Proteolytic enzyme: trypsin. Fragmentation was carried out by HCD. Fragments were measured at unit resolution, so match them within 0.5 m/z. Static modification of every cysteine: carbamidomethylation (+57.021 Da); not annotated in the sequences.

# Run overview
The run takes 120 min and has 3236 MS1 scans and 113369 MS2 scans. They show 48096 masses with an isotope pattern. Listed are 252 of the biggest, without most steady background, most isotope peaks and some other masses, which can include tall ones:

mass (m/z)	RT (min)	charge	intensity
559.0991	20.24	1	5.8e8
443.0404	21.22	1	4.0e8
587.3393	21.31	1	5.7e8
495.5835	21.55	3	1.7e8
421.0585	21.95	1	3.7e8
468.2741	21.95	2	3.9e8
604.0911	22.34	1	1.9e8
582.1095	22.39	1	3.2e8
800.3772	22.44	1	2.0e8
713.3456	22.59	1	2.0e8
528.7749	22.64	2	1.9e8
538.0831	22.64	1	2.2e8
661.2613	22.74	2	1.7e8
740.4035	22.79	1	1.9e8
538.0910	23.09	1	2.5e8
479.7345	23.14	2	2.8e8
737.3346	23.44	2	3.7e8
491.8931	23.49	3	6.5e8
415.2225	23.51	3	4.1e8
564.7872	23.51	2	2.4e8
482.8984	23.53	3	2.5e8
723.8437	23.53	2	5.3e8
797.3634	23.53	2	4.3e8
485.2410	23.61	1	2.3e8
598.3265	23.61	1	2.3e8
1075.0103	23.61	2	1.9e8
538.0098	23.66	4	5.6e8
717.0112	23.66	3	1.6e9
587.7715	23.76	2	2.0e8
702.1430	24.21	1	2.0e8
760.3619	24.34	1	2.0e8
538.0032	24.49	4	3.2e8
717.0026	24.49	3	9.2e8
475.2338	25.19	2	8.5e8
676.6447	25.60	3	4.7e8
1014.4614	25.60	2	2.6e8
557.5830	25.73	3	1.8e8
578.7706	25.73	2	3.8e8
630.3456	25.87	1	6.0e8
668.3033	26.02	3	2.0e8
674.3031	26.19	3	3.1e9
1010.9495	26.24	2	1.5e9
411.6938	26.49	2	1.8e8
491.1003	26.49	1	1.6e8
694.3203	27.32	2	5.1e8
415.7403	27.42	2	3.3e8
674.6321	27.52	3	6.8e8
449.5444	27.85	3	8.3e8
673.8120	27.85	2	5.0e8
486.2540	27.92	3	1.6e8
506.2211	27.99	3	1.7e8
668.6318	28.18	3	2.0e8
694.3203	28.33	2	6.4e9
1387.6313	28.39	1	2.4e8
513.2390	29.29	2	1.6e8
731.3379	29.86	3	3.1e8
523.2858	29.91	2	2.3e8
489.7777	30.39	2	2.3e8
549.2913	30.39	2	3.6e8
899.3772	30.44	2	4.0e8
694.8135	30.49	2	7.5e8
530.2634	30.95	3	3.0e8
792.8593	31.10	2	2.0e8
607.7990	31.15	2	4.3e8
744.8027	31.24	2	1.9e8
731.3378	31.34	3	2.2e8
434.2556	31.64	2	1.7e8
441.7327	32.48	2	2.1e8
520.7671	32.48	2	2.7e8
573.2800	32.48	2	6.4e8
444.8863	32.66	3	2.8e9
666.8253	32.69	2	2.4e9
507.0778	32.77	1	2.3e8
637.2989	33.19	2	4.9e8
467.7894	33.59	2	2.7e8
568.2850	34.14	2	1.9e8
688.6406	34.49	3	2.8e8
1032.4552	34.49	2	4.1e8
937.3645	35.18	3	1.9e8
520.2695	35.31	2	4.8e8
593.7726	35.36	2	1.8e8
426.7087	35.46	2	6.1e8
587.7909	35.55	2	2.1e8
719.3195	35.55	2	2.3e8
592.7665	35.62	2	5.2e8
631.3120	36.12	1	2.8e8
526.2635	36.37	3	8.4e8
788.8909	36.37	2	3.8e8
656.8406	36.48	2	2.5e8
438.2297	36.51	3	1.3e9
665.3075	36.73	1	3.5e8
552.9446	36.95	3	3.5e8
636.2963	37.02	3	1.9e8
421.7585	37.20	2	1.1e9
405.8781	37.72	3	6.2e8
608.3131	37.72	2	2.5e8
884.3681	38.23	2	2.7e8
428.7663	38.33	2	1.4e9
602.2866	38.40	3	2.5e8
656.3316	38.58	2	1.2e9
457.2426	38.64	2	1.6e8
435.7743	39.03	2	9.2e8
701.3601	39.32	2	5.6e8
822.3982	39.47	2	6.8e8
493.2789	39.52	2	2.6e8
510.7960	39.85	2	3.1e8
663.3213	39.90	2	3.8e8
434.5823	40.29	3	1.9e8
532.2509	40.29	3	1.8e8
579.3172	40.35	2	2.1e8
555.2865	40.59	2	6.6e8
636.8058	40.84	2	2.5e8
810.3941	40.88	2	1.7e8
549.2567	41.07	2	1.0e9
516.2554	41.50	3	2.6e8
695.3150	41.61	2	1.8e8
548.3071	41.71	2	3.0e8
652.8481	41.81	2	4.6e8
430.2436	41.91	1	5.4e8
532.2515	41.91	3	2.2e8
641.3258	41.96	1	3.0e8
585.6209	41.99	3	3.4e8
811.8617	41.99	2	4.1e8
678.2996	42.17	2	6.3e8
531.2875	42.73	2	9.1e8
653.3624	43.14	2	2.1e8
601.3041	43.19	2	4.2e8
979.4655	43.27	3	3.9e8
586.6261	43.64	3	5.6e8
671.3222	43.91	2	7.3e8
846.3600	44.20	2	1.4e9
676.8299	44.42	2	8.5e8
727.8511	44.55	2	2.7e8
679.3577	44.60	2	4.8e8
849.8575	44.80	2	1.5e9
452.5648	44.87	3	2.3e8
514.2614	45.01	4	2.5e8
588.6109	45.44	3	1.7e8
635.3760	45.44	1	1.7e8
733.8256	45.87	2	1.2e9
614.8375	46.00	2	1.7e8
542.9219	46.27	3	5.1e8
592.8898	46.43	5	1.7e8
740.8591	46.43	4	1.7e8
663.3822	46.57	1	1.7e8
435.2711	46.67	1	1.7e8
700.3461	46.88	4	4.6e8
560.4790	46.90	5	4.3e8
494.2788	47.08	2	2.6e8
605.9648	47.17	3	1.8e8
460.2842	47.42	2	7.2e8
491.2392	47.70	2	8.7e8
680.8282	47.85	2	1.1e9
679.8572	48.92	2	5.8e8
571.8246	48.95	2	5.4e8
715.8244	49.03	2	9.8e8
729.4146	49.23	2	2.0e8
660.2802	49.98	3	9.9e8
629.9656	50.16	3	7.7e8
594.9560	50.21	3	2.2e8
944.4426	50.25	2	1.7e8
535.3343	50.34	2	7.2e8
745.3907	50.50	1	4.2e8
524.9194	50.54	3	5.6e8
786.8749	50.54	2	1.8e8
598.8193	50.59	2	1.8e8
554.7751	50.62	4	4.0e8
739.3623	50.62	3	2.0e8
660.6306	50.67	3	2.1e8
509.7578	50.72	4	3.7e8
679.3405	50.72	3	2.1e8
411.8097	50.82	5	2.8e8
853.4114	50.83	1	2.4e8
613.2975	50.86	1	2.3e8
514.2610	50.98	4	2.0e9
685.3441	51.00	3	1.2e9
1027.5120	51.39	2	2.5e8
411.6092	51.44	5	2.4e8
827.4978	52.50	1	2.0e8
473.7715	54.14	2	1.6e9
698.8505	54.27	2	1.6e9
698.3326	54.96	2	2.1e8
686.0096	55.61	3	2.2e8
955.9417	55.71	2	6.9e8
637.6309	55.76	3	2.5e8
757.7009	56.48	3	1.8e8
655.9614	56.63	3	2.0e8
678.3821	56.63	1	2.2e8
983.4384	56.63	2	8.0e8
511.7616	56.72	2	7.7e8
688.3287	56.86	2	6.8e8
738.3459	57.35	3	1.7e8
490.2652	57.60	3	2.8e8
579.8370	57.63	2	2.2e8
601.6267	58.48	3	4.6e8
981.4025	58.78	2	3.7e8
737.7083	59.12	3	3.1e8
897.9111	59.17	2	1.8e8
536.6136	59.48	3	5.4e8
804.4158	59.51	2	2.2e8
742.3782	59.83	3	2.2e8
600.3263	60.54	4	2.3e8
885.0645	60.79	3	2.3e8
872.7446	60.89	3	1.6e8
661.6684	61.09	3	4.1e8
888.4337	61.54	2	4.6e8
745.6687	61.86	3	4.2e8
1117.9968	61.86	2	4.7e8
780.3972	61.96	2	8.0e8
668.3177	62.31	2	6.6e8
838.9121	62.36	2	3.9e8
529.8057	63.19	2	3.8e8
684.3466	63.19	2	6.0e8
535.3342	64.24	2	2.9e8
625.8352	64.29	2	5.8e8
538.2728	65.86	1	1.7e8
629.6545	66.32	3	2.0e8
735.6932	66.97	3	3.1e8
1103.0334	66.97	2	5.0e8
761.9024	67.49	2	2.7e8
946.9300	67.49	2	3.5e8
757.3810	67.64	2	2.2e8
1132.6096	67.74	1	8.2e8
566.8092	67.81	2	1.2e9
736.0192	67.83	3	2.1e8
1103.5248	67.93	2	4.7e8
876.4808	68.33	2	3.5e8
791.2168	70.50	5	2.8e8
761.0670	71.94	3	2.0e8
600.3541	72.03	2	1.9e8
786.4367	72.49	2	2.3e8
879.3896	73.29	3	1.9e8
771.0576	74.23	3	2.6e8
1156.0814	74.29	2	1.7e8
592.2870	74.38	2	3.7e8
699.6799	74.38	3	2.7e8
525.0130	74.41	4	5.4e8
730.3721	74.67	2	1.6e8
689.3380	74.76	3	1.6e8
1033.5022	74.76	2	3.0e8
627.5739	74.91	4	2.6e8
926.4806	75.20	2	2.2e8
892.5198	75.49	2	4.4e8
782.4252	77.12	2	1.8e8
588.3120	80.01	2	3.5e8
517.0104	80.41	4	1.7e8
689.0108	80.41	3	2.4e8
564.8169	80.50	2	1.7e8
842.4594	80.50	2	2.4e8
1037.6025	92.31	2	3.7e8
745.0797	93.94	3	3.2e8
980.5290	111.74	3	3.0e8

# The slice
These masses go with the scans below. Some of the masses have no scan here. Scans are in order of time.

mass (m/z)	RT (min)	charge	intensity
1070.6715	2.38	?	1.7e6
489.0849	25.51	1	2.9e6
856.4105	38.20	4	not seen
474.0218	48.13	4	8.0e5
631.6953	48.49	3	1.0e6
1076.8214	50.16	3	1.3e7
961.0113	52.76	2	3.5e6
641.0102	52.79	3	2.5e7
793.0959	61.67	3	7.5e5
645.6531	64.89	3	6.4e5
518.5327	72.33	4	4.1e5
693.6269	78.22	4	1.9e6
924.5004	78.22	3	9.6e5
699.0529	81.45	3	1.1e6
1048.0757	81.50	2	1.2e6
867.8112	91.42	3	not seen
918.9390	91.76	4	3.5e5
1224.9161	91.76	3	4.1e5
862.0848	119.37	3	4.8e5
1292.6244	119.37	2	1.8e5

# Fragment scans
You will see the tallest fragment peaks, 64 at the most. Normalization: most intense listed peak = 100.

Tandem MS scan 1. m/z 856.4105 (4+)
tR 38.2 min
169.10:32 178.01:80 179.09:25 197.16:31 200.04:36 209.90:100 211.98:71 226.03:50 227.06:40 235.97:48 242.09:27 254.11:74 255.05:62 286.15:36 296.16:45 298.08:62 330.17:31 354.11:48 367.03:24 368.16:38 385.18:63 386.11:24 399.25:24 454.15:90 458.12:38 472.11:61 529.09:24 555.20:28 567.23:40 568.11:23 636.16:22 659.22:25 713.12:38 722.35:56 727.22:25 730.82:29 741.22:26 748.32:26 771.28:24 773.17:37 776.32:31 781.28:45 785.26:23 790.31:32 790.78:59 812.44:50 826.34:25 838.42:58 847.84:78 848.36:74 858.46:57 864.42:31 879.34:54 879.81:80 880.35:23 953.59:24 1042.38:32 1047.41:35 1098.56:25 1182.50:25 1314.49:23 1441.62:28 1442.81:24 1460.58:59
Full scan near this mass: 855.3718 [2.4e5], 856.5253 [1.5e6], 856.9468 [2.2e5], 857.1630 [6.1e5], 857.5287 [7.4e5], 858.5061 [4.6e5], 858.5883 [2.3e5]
Peptide: AQEEAPQQPEAAAAATTPVTPAGHGHLEANSNEK
Match confidence: 0.90
Fragment annotation: b2 at 200.04, b4 at 458.12, b5 at 529.09, y14++ at 730.82, y26+++ at 847.84, b8-H2O at 864.42, y17++ at 879.81, y10 at 1098.56, b25-H2O++ at 1182.50, y14 at 1460.58

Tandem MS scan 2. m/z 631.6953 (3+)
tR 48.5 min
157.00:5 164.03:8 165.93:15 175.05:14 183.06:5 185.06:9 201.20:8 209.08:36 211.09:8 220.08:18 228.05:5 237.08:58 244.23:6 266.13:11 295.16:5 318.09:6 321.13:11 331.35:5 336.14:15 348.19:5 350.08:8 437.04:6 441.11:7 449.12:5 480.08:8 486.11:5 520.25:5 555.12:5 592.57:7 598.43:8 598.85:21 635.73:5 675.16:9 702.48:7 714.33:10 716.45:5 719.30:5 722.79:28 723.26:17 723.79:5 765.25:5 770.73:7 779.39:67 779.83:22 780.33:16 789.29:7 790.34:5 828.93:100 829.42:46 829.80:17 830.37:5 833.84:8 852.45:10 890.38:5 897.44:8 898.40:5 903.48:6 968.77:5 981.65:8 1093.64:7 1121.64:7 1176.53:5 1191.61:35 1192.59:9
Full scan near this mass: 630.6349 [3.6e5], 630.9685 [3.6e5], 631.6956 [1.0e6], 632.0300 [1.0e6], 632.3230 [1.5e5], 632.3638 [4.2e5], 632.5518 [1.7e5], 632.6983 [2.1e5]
Peptide: VHVLPRPLESTGAVVYR
Match confidence: 0.99
Fragment annotation: y1-H2O at 157.00, y1 at 175.05, a2 at 209.08, b2-NH3 at 220.08, b2 at 237.08, b3-H2O at 318.09, y2-NH3 at 321.13, b3 at 336.14, b4 at 449.12, y16+++ at 598.85, b6 at 702.48, y13-NH3++ or y13-H2O++ at 714.33, y13++ at 722.79, y7 at 765.25, y14++ at 779.39, y15++ at 828.93, y8 at 852.45, y16++ at 897.44, y11 at 1191.61, y11 M+1 at 1192.59

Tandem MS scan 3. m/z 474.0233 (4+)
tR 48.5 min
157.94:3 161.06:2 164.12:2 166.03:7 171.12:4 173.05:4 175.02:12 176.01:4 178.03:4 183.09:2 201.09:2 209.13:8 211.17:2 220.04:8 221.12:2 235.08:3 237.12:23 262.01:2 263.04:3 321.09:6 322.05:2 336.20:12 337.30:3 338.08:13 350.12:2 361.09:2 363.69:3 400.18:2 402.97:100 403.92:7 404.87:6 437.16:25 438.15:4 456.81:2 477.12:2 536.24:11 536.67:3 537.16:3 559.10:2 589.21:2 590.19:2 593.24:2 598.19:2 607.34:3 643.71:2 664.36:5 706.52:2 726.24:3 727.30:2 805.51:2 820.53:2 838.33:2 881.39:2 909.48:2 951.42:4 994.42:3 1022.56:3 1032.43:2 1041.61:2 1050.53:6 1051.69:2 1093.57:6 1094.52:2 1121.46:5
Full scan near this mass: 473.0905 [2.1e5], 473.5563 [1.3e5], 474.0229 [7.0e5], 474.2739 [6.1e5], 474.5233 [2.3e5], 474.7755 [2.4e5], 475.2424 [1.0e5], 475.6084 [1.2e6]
The same neutral mass as scan 2, at another charge and at about the same time. Shared peaks include scan 2's b2, b3 and y1.
Peptide: VHVLPRPLESTGAVVYR
Match confidence: 0.99
Fragment annotation: y1 at 175.02, a2 at 209.13, b2-NH3 at 220.04, b2 at 237.12, y2-NH3 at 321.09, b3 at 336.20, y2 at 338.08, y3 at 437.16, y3 M+1 at 438.15, b8++ at 456.81, y4 at 536.24, y5 at 607.34, y6 at 664.36, b9 at 1041.61

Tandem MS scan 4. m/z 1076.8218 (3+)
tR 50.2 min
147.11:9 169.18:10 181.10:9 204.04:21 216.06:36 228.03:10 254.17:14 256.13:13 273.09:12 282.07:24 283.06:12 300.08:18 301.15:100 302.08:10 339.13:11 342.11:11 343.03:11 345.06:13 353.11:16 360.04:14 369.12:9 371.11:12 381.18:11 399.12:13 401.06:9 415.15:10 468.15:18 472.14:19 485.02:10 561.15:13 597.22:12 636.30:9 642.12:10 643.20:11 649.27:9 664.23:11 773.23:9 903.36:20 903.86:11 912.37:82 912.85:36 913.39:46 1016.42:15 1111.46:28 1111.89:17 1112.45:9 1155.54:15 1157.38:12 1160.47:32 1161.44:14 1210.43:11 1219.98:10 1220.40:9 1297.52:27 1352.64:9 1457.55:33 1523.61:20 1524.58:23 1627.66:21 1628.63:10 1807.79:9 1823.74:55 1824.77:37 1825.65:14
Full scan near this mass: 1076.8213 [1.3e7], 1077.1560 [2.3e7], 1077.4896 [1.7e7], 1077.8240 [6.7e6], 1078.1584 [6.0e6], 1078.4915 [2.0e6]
Peptide: SQGSSCALESPDSVPVGICHGSLSESQGNPGK
Match confidence: 0.99
Fragment annotation: y1 at 147.11, y2 at 204.04, b2 at 216.06, b3 at 273.09, y3 at 301.15, b4-H2O at 342.11, b4-NH3 at 343.03, b4 at 360.04, y4 at 415.15, y5 at 472.14, y13++ at 649.27, b8-H2O at 773.23, y9 at 903.36, y18-NH3++ or y18-H2O++ at 903.86, y18++ at 912.37, y10 at 1016.42, y22++ at 1111.46, y12 at 1160.47, y12 M+1 at 1161.44, y24++ at 1219.98, y13 at 1297.52, y14 at 1457.55, y16 at 1627.66, y16 M+1 at 1628.63, y18 at 1823.74, y18 M+1 at 1824.77

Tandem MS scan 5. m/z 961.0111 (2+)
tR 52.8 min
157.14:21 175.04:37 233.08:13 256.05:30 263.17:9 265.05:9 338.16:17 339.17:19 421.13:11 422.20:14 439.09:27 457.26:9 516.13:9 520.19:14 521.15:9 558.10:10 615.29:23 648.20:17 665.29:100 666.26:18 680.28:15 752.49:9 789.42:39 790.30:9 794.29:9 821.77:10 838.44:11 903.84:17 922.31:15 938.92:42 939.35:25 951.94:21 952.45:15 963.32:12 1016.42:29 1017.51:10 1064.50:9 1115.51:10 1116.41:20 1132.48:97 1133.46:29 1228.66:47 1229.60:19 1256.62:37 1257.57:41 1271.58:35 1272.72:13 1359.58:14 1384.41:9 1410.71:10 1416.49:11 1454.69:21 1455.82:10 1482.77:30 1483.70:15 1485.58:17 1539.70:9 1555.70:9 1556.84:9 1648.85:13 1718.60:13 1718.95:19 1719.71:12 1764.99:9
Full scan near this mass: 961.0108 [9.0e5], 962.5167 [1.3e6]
Peptide: GVVYTIRPLQEPETYR
Match confidence: 0.99
Fragment annotation: b2 at 157.14, y1 at 175.04, b3 at 256.05, y2 at 338.16, y3-H2O at 421.13, y3-NH3 at 422.20, y3 at 439.09, b5 at 520.19, b6-H2O at 615.29, y5-NH3 at 648.20, y5 at 665.29, y5 M+1 at 666.26, b7 at 789.42, b7 M+1 at 790.30, y6 at 794.29, y7 at 922.31, prec-H2O++ at 951.94, y9-NH3 at 1115.51, y9 at 1132.48, y9 M+1 at 1133.46, a11 at 1228.66, b11 at 1256.62, y10-NH3 at 1271.58, y10-NH3 M+1 at 1272.72, a13 at 1454.69, b13 at 1482.77, b13 M+1 at 1483.70, y13-NH3 at 1648.85, y14 at 1764.99

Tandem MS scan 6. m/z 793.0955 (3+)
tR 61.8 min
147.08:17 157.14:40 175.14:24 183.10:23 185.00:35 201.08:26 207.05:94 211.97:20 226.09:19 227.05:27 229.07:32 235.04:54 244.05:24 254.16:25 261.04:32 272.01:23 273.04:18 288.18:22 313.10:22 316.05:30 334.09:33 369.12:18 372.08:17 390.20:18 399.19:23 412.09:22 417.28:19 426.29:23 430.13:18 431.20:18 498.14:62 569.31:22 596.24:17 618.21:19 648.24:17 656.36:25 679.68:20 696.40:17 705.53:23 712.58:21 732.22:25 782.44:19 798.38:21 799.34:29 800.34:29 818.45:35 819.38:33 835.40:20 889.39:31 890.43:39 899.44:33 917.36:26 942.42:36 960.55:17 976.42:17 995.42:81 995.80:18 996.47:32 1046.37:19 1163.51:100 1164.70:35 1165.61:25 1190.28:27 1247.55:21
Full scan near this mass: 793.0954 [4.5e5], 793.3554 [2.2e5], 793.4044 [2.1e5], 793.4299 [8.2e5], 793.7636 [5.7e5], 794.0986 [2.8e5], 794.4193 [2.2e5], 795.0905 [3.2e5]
Peptide: LSAVISEVVSQTPAPTTQAAGPPR
Match confidence: 0.90
Fragment annotation: y1-H2O at 157.14, y1 at 175.14, b2-H2O at 183.10, y3++ at 185.00, b2 at 201.08, a3 at 244.05, b3-H2O or y2-H2O at 254.16, y2 or b3 at 272.01, y3 at 369.12, y8++ at 399.19, y4 at 426.29, y10++ at 498.14, b13++ at 656.36, y7 at 696.40, b8 at 799.34, b20++ at 976.42, y10 at 995.42, y12 at 1163.51, y12 M+1 at 1164.70

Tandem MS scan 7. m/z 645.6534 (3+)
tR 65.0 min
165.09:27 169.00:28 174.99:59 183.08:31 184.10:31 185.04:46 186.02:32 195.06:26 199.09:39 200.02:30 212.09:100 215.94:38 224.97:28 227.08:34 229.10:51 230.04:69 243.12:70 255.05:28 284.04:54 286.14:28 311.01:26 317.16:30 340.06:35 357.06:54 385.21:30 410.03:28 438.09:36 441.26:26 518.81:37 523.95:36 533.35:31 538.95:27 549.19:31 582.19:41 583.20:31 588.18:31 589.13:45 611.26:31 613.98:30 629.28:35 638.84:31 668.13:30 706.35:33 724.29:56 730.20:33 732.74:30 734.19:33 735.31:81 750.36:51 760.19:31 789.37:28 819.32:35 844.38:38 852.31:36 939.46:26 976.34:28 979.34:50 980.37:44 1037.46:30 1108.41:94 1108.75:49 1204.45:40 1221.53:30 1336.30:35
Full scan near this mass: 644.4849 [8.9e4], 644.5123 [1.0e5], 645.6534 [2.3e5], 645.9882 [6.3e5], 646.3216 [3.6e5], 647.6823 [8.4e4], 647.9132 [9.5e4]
Peptide: AGTQIENIEEDFRDGLK
Match confidence: 0.99
Fragment annotation: b3 at 230.04, y3 at 317.16, b4-H2O at 340.06, b6-H2O at 582.19, y5 at 588.18, y10++ at 611.26, y11++ at 668.13, y12++ at 732.74, y6 at 735.31, y13++ at 789.37, y8 at 979.34, y9 at 1108.41, y10 at 1221.53

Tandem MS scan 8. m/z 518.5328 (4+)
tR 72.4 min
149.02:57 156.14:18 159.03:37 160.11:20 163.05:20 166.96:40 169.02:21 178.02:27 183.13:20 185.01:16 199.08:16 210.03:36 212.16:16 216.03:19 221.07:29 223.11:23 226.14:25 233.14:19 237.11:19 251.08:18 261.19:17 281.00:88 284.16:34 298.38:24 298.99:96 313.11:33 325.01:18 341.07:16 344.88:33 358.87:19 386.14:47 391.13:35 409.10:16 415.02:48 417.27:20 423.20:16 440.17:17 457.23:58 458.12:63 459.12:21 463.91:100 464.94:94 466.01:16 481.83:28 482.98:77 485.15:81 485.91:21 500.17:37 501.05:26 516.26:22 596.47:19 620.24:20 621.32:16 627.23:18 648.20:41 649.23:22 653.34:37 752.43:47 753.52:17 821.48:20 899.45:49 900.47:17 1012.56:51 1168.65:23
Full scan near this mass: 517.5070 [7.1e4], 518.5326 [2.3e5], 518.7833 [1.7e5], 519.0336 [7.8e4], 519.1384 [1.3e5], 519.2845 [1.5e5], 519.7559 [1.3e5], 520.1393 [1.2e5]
Peptide: DRNVYPSAGVLFVHVLER
Match confidence: 0.99
Fragment annotation: b3 at 386.14, y3 at 417.27, b4 at 485.15, y4 at 516.26, y11++ or a5 at 620.24, b5 at 648.20, b5 M+1 at 649.23, y5 at 653.34, y6 at 752.43, y6 M+1 at 753.52, y7 at 899.45, y8 at 1012.56, y10 at 1168.65

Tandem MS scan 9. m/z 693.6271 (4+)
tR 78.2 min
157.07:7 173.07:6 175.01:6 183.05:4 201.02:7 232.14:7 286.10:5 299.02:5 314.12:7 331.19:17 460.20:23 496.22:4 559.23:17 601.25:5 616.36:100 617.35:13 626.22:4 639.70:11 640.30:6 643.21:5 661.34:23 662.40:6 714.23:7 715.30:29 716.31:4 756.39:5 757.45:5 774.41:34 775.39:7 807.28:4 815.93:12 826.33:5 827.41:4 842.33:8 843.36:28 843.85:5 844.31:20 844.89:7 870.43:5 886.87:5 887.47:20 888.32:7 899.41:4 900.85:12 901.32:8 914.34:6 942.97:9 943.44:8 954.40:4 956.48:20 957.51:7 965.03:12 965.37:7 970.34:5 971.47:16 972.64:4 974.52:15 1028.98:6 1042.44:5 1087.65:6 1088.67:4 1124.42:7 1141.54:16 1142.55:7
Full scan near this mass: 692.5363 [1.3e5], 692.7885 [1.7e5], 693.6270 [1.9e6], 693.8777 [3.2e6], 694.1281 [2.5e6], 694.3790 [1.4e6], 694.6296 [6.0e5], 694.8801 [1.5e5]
Peptide: KGIQSFLLSIYNEHGIQQVGVEVGR
Match confidence: 0.99
Fragment annotation: y1-H2O at 157.07, y1 at 175.01, y2 at 232.14, y3-NH3 at 314.12, y3 at 331.19, y4 at 460.20, b5-H2O at 496.22, y5 at 559.23, y6 at 616.36, y6 M+1 at 617.35, y12++ at 639.70, b6 at 661.34, b6 M+1 at 662.40, y7 at 715.30, y7 M+1 at 716.31, b7-H2O at 756.39, b7-NH3 at 757.45, b7 at 774.41, b7 M+1 at 775.39, b14++ at 815.93, y8 or y15++ at 843.36, b8-NH3 at 870.43, b8 at 887.47, b8 M+1 at 888.32, y16++ at 899.41, b16++ at 900.85, y17++ at 942.97, b17++ at 965.03, y9 at 971.47, y9 M+1 at 972.64, b9 at 974.52, b18++ at 1028.98, b10 at 1087.65, b10 M+1 at 1088.67, y11 at 1141.54, y11 M+1 at 1142.55

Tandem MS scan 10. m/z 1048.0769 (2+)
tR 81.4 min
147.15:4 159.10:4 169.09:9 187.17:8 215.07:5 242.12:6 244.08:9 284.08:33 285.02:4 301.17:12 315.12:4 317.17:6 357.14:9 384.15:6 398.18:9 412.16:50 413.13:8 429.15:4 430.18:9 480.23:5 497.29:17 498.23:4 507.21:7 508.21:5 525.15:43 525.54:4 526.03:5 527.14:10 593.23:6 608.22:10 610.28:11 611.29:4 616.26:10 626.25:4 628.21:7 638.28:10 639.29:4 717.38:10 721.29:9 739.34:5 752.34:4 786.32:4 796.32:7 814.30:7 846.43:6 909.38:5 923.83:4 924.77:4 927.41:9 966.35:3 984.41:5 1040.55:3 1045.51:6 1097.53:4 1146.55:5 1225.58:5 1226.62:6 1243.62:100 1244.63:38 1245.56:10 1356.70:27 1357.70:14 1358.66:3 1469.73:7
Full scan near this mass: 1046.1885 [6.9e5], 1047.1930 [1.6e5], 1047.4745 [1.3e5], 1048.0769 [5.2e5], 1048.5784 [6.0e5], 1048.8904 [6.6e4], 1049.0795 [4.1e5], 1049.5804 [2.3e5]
Peptide: TLPADQIIPTAQETWLGLK
Match confidence: 0.99
Fragment annotation: y1 at 147.15, imm W at 159.10, a2 at 187.17, b2 at 215.07, y2-H2O at 242.12, a3 at 284.08, y3 at 317.17, y4-H2O at 412.16, y4-H2O M+1 at 413.13, y4 at 430.18, b5-H2O at 480.23, b5 at 498.23, b6-H2O at 608.22, y5 at 616.26, b6 at 626.25, y6 at 717.38, b7-H2O at 721.29, b7 at 739.34, y7 at 846.43, y9 at 1045.51, y10 at 1146.55, y11-H2O at 1225.58, y11-NH3 at 1226.62, y11 at 1243.62, y11 M+1 at 1244.63, y12 at 1356.70, y12 M+1 at 1357.70, y13 at 1469.73

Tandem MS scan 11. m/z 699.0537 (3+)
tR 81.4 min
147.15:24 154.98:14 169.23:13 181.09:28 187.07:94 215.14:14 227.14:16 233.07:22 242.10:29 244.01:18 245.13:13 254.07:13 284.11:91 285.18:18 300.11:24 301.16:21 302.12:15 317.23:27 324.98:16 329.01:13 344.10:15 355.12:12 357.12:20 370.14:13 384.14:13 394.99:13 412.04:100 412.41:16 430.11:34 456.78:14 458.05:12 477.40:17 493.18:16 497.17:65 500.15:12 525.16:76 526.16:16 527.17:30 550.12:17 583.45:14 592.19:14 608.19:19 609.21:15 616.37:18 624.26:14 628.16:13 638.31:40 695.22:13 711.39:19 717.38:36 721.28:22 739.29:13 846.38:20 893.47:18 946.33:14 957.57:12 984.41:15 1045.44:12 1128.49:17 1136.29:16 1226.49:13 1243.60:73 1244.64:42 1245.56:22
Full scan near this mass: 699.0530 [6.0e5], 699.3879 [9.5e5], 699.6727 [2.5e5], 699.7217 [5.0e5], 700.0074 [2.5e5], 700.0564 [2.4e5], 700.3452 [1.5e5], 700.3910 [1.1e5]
Same neutral mass as scan 10, in a different charge state and at about the same time. The peaks in common include scan 10's y1, y3, y4, y5, y6, y7, y9 and y11.
Peptide: TLPADQIIPTAQETWLGLK
Match confidence: 0.99
Fragment annotation: y1 at 147.15, a2 at 187.07, b2 at 215.14, y2-H2O at 242.10, a3 at 284.11, y3-NH3 at 300.11, y3 at 317.23, y4 at 430.11, b6-H2O at 608.19, y5 at 616.37, a7 at 711.39, y6 at 717.38, b7-H2O at 721.28, b7 at 739.29, y7 at 846.38, y9 at 1045.44, y11 at 1243.60, y11 M+1 at 1244.64

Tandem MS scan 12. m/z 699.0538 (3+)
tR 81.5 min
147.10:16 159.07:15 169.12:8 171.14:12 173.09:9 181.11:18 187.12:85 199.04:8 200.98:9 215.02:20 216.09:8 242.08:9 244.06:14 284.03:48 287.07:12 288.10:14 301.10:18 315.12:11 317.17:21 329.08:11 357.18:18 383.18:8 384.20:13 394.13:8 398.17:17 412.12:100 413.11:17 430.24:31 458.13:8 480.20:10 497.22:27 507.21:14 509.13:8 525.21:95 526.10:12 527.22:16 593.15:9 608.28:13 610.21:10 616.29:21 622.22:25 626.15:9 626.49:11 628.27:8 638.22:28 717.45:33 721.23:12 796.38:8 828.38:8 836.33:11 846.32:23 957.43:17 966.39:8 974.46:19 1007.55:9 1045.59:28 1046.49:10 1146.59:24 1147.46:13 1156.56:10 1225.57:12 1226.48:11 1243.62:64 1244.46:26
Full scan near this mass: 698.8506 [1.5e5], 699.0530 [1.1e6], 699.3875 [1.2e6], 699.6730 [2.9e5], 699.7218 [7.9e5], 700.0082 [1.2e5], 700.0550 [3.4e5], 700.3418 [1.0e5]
The same precursor as scan 11 and at about the same time. Recurring here: that scan's y1, y3, y4, y5, y6, y7, y9 and y11.
Peptide: TLPADQIIPTAQETWLGLK
Match confidence: 0.99
Fragment annotation: y1 at 147.10, imm W at 159.07, a2 at 187.12, b2 at 215.02, a3 at 284.03, y3 at 317.17, b4 at 383.18, y4-H2O at 412.12, y4-H2O M+1 at 413.11, y4 at 430.24, b5-H2O at 480.20, b6-H2O at 608.28, y5 at 616.29, y11++ at 622.22, b6 at 626.15, y6 at 717.45, y7-H2O at 828.38, y7 at 846.32, y8-NH3 at 957.43, y8 at 974.46, y9 at 1045.59, y9 M+1 at 1046.49, y10 at 1146.59, y10 M+1 at 1147.46, y11-H2O at 1225.57, y11-H2O M+1 at 1226.48, y11 at 1243.62, y11 M+1 at 1244.46

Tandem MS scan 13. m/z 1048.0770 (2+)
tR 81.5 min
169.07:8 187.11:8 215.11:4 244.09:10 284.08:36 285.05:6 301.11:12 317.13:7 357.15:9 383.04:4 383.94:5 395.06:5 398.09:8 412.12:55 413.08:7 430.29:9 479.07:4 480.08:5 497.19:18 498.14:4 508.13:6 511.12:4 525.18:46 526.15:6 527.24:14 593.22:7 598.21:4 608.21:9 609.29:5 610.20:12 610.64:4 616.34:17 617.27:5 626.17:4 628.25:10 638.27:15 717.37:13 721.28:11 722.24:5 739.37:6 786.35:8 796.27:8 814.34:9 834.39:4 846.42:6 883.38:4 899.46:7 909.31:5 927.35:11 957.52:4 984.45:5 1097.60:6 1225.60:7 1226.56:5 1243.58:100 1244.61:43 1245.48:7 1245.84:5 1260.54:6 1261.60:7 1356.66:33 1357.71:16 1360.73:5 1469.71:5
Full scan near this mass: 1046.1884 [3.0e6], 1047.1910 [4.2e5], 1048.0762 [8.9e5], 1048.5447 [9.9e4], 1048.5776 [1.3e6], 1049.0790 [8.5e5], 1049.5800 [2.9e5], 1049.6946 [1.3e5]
Same neutral mass as scan 12, in a different charge state and at about the same time. Shared peaks include that scan's b4, b6, y3, y4, y5, y6, y7 and y11.
Peptide: TLPADQIIPTAQETWLGLK
Match confidence: 0.99
Fragment annotation: a2 at 187.11, b2 at 215.11, a3 at 284.08, y3 at 317.13, b4 at 383.04, y4-H2O at 412.12, y4-H2O M+1 at 413.08, y4 at 430.29, b5-H2O at 480.08, b6-H2O at 608.21, y5 at 616.34, y5 M+1 at 617.27, b6 at 626.17, y6 at 717.37, b7-H2O at 721.28, b7 at 739.37, b8-H2O at 834.39, y7 at 846.42, y8-NH3 at 957.52, y11-H2O at 1225.60, y11 at 1243.58, y11 M+1 at 1244.61, y12 at 1356.66, y12 M+1 at 1357.71, b13-H2O at 1360.73, y13 at 1469.71

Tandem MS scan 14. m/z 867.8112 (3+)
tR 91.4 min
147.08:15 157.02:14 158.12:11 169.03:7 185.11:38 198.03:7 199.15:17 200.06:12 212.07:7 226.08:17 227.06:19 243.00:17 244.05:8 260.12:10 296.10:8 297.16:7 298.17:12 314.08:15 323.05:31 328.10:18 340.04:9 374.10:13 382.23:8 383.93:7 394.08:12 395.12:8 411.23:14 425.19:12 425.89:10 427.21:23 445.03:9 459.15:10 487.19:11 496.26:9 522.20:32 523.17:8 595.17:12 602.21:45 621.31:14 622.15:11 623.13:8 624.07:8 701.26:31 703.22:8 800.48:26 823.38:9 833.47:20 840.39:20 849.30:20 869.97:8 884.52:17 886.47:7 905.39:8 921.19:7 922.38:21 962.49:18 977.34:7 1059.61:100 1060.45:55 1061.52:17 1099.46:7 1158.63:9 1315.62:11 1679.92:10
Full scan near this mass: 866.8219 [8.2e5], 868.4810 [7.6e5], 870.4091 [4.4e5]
Peptide: ALLEPAPETPPQAQVPEFIDVVLK
Match confidence: 0.99
Fragment annotation: y1 at 147.08, a2 at 157.02, b2 at 185.11, y2 at 260.12, b3 at 298.17, b8++ at 411.23, b4 at 427.21, a5 at 496.26, b6 at 595.17, y7 at 833.47, y15++ at 840.39, b9-NH3 at 905.39, b9 at 922.38, y8 at 962.49, y9 at 1059.61, y9 M+1 at 1060.45, y10 at 1158.63, b13 at 1315.62, y15 at 1679.92

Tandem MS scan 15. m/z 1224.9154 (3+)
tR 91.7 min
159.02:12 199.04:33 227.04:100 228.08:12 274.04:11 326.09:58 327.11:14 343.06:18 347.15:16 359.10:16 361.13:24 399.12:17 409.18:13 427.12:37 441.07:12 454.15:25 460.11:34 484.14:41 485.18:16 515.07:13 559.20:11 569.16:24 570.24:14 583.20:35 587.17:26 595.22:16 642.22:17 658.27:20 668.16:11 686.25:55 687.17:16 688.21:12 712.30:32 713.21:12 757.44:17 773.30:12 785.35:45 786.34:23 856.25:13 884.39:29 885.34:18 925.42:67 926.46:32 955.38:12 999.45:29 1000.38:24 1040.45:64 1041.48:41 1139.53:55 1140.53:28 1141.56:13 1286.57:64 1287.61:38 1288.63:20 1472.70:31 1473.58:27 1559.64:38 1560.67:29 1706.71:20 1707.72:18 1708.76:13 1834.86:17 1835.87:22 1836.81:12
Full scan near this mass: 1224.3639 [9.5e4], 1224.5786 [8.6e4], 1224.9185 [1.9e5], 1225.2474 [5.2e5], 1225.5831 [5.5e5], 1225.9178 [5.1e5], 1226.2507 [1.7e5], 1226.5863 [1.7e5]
Peptide: PEVTCVVVDVGQDDPEVQFSWFVDNVEVHTAR
Match confidence: 0.99
Fragment annotation: imm W at 159.02, a2 at 199.04, b2 at 227.04, b3 at 326.09, y3 at 347.15, a4 at 399.12, b4-H2O at 409.18, b4 at 427.12, y4 at 484.14, y4 M+1 at 485.18, a5 at 559.20, b5-H2O at 569.16, y5 at 583.20, b5 at 587.17, b12++ at 642.22, a6 at 658.27, b6-H2O at 668.16, b6 at 686.25, b6 M+1 at 687.17, y6 at 712.30, y6 M+1 at 713.21, b7 at 785.35, b7 M+1 at 786.34, b8 at 884.39, b8 M+1 at 885.34, y8 at 925.42, y8 M+1 at 926.46, b9 at 999.45, y9 at 1040.45, y9 M+1 at 1041.48, y10 at 1139.53, y10 M+1 at 1140.53, y11 at 1286.57, y11 M+1 at 1287.61, y12 at 1472.70, y12 M+1 at 1473.58, y13 at 1559.64, y13 M+1 at 1560.67, y14 at 1706.71, y14 M+1 at 1707.72, y15 at 1834.86, y15 M+1 at 1835.87

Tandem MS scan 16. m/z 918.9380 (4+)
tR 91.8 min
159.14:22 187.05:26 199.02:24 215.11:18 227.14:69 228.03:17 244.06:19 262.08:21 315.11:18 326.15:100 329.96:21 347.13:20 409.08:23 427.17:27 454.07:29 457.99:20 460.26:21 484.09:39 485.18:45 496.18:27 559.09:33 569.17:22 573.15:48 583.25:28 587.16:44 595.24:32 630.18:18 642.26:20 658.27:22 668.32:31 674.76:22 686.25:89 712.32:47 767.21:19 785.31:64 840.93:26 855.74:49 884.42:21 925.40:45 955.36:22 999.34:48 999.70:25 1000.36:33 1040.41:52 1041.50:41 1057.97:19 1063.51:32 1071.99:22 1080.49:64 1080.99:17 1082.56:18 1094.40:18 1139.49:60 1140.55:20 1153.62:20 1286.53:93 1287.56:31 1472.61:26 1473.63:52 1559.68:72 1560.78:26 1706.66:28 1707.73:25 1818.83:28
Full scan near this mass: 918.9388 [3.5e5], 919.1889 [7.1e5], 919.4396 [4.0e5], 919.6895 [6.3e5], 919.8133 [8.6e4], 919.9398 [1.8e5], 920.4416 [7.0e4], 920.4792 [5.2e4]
Same neutral mass as scan 15, in a different charge state and at about the same time. Shared peaks include scan 15's y6, y8, y9, y10, y11, y12, y13 and y14.
Peptide: PEVTCVVVDVGQDDPEVQFSWFVDNVEVHTAR
Match confidence: 0.99
Fragment annotation: imm W at 159.14, a2 at 199.02, b2 at 227.14, b3 at 326.15, y3 at 347.13, b4-H2O at 409.08, b4 at 427.17, y4 at 484.09, b5-H2O at 569.17, y5 at 583.25, b5 at 587.16, b12++ at 642.26, a6 at 658.27, b6-H2O at 668.32, b6 at 686.25, y6 at 712.32, b7-H2O at 767.21, b7 at 785.31, b8 at 884.42, y8 at 925.40, b9 at 999.34, y9 at 1040.41, y9 M+1 at 1041.50, b19++ at 1057.97, y18-NH3++ or y18-H2O++ at 1071.99, y18++ at 1080.49, y10 at 1139.49, y10 M+1 at 1140.55, y11 at 1286.53, y11 M+1 at 1287.56, y12 at 1472.61, y13 at 1559.68, y13 M+1 at 1560.78, y14 at 1706.66, y14 M+1 at 1707.73

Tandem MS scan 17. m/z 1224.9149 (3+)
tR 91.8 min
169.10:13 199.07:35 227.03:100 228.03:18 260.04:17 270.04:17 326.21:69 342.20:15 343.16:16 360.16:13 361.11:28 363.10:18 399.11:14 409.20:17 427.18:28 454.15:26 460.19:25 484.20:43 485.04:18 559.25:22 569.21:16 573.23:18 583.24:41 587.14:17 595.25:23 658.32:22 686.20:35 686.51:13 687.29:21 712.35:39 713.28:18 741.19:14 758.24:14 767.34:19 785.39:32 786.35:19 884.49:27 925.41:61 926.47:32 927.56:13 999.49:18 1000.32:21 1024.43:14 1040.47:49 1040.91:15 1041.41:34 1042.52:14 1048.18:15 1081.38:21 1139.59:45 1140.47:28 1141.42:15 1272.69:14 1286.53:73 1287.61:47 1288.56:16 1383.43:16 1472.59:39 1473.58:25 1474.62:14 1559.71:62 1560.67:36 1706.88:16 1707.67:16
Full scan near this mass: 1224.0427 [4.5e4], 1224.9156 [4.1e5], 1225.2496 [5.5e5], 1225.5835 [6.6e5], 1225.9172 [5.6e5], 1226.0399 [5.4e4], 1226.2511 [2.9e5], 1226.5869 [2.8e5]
Same neutral mass as scan 16, at another charge and at about the same time. The peaks in common include scan 16's y6, y8, y9, y10, y11, y12, y13 and y14.
Peptide: PEVTCVVVDVGQDDPEVQFSWFVDNVEVHTAR
Match confidence: 0.99
Fragment annotation: a2 at 199.07, b2 at 227.03, b3 at 326.21, b4-H2O at 409.20, b4 at 427.18, y4 at 484.20, y4 M+1 at 485.04, a5 at 559.25, b5-H2O at 569.21, y5 at 583.24, b5 at 587.14, a6 at 658.32, b6 at 686.20, y6 at 712.35, y6 M+1 at 713.28, b7-H2O at 767.34, b7 at 785.39, b7 M+1 at 786.35, b8 at 884.49, y8 at 925.41, y8 M+1 at 926.47, b9 at 999.49, y9 at 1040.47, y10 at 1139.59, y10 M+1 at 1140.47, y11 at 1286.53, y11 M+1 at 1287.61, y12 at 1472.59, y12 M+1 at 1473.58, y13 at 1559.71, y13 M+1 at 1560.67, y14 at 1706.88

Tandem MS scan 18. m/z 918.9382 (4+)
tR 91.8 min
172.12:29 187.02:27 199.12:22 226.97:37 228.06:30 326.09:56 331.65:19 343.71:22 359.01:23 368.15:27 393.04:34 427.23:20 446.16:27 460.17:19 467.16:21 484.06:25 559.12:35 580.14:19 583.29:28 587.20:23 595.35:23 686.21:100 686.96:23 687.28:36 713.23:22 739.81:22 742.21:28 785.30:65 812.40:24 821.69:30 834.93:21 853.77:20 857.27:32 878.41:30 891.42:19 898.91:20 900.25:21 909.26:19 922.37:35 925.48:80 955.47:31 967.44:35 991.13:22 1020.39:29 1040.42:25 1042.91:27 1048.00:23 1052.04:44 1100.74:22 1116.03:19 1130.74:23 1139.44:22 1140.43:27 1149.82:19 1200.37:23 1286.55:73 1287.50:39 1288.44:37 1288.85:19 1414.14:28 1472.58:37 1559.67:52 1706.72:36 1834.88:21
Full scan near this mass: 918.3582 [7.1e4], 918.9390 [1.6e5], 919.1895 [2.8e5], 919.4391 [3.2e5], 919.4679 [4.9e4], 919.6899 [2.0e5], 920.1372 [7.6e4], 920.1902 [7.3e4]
Same neutral mass as scan 15, in a different charge state and at about the same time. Shared peaks include scan 15's y8, y9, y10, y11, y12, y13, y14 and y15.
Peptide: PEVTCVVVDVGQDDPEVQFSWFVDNVEVHTAR
Match confidence: 0.99
Fragment annotation: b2 at 226.97, b3 at 326.09, b6++ at 343.71, b4 at 427.23, y4-NH3 at 467.16, y4 at 484.06, a5 at 559.12, y5 at 583.29, b5 at 587.20, b6 at 686.21, b7 at 785.30, y8 at 925.48, y16++ at 967.44, y9 at 1040.42, b20++ at 1100.74, y10 at 1139.44, y30+++ at 1149.82, y11 at 1286.55, y11 M+1 at 1287.50, y12 at 1472.58, y13 at 1559.67, y14 at 1706.72, y15 at 1834.88

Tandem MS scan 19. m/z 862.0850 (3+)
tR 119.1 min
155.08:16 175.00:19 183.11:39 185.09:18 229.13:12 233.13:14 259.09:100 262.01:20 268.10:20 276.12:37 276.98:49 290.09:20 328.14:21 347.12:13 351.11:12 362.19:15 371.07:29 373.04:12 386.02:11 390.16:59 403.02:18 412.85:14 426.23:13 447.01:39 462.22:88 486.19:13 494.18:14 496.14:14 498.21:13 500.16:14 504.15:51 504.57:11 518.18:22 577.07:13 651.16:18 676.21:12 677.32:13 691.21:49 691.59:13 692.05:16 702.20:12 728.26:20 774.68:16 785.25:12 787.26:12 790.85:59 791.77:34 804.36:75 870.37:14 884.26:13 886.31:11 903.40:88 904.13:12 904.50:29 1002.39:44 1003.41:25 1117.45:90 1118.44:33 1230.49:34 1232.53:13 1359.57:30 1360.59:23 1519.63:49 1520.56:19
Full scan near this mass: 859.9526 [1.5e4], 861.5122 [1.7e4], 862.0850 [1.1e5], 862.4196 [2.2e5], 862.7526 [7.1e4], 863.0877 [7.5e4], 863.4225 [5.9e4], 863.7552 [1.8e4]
Peptide: [Acetyl]-SFLGGFFGPICEIDVVLNDGETR
Match confidence: 0.99
Fragment annotation: y1 at 175.00, y2-NH3 or b2-H2O at 259.09, y2 at 276.12, b2 at 276.98, a3 at 362.19, b3 at 390.16, b4 at 447.01, y4 at 462.22, b5-H2O at 486.19, b5 at 504.15, y5 at 577.07, b6 at 651.16, y6 at 691.21, y7-NH3 at 787.26, y7 at 804.36, y8-NH3 at 886.31, y8 at 903.40, y9 at 1002.39, y9 M+1 at 1003.41, y10 at 1117.45, y10 M+1 at 1118.44, y11 at 1230.49, y12 at 1359.57, y12 M+1 at 1360.59, y13 at 1519.63, y13 M+1 at 1520.56

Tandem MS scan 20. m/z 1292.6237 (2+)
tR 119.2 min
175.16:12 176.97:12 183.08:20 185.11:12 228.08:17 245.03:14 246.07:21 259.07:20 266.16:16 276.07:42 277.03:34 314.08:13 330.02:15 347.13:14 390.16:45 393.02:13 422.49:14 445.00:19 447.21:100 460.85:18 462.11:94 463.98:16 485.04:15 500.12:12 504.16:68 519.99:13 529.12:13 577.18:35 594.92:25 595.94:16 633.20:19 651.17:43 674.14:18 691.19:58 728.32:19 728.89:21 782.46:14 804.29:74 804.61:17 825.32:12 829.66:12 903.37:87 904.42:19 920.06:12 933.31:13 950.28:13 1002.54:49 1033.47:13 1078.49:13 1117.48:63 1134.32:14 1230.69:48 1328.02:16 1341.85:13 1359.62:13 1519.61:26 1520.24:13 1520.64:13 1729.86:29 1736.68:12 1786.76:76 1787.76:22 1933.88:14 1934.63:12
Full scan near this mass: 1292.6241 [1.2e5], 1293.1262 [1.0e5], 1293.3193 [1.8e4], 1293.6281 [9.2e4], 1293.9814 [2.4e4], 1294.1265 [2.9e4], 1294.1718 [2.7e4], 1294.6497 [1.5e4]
Same neutral mass as scan 19, in a different charge state and at about the same time. The peaks in common include scan 19's y6, y7, y8, y9, y10, y11, y12 and y13.
Peptide: [Acetyl]-SFLGGFFGPICEIDVVLNDGETR
Match confidence: 0.99
Fragment annotation: y1 at 175.16, b2-H2O or y2-NH3 at 259.07, y2 at 276.07, b3 at 390.16, b4 at 447.21, y4 at 462.11, b5 at 504.16, y5 at 577.18, b6-H2O at 633.20, b6 at 651.17, y6-NH3 at 674.14, y6 at 691.19, y7 at 804.29, y8 at 903.37, y8 M+1 at 904.42, y9 at 1002.54, y10 at 1117.48, y11 at 1230.69, y12 at 1359.62, y13 at 1519.61, y15 at 1729.86, y16 at 1786.76, y16 M+1 at 1787.76, y17 at 1933.88

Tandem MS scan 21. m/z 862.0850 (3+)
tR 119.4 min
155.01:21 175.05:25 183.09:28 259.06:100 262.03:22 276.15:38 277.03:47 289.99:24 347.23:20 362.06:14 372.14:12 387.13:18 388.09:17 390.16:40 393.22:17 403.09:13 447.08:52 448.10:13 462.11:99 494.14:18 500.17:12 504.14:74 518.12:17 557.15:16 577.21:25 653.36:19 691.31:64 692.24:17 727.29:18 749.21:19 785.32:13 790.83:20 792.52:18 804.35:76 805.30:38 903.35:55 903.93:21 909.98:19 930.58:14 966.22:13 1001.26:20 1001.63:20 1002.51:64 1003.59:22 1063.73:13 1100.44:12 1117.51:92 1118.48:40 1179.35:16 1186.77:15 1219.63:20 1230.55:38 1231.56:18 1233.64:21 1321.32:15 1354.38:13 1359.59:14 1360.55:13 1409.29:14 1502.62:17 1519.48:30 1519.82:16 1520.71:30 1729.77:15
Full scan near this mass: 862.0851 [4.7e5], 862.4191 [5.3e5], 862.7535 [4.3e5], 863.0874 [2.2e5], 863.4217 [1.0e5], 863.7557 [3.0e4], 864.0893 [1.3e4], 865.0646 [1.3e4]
The same precursor as scan 19 and at about the same time. Shared peaks include that scan's y5, y6, y7, y8, y9, y10, y11 and y12.
Peptide: [Acetyl]-SFLGGFFGPICEIDVVLNDGETR
Match confidence: 0.99
Fragment annotation: y1 at 175.05, b2-H2O or y2-NH3 at 259.06, y2 at 276.15, b2 at 277.03, a3 at 362.06, b3-H2O at 372.14, y3-H2O at 387.13, b3 at 390.16, b4 at 447.08, b4 M+1 at 448.10, y4 at 462.11, b5 at 504.14, y5 at 577.21, y6 at 691.31, y6 M+1 at 692.24, y7 at 804.35, y7 M+1 at 805.30, y8 at 903.35, y9 at 1002.51, y9 M+1 at 1003.59, y10-NH3 at 1100.44, y10 at 1117.51, y10 M+1 at 1118.48, y11 at 1230.55, y11 M+1 at 1231.56, y12 at 1359.59, y12 M+1 at 1360.55, y13-NH3 at 1502.62, y15 at 1729.77

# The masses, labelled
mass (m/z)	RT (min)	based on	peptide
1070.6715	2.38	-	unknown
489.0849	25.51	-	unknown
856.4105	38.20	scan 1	AQEEAPQQPEAAAAATTPVTPAGHGHLEANSNEK
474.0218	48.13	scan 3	VHVLPRPLESTGAVVYR
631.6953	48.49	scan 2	VHVLPRPLESTGAVVYR
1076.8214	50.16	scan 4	SQGSSCALESPDSVPVGICHGSLSESQGNPGK
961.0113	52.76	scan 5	GVVYTIRPLQEPETYR
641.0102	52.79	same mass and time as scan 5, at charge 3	GVVYTIRPLQEPETYR
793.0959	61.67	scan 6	LSAVISEVVSQTPAPTTQAAGPPR
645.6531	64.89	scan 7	AGTQIENIEEDFRDGLK
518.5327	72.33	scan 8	DRNVYPSAGVLFVHVLER
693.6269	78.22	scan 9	KGIQSFLLSIYNEHGIQQVGVEVGR
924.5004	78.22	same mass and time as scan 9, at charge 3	KGIQSFLLSIYNEHGIQQVGVEVGR
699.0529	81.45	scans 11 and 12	TLPADQIIPTAQETWLGLK
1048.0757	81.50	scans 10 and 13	TLPADQIIPTAQETWLGLK
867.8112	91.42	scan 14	ALLEPAPETPPQAQVPEFIDVVLK
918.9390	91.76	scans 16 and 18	PEVTCVVVDVGQDDPEVQFSWFVDNVEVHTAR
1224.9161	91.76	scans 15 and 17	PEVTCVVVDVGQDDPEVQFSWFVDNVEVHTAR
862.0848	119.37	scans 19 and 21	[Acetyl]-SFLGGFFGPICEIDVVLNDGETR
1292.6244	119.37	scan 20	[Acetyl]-SFLGGFFGPICEIDVVLNDGETR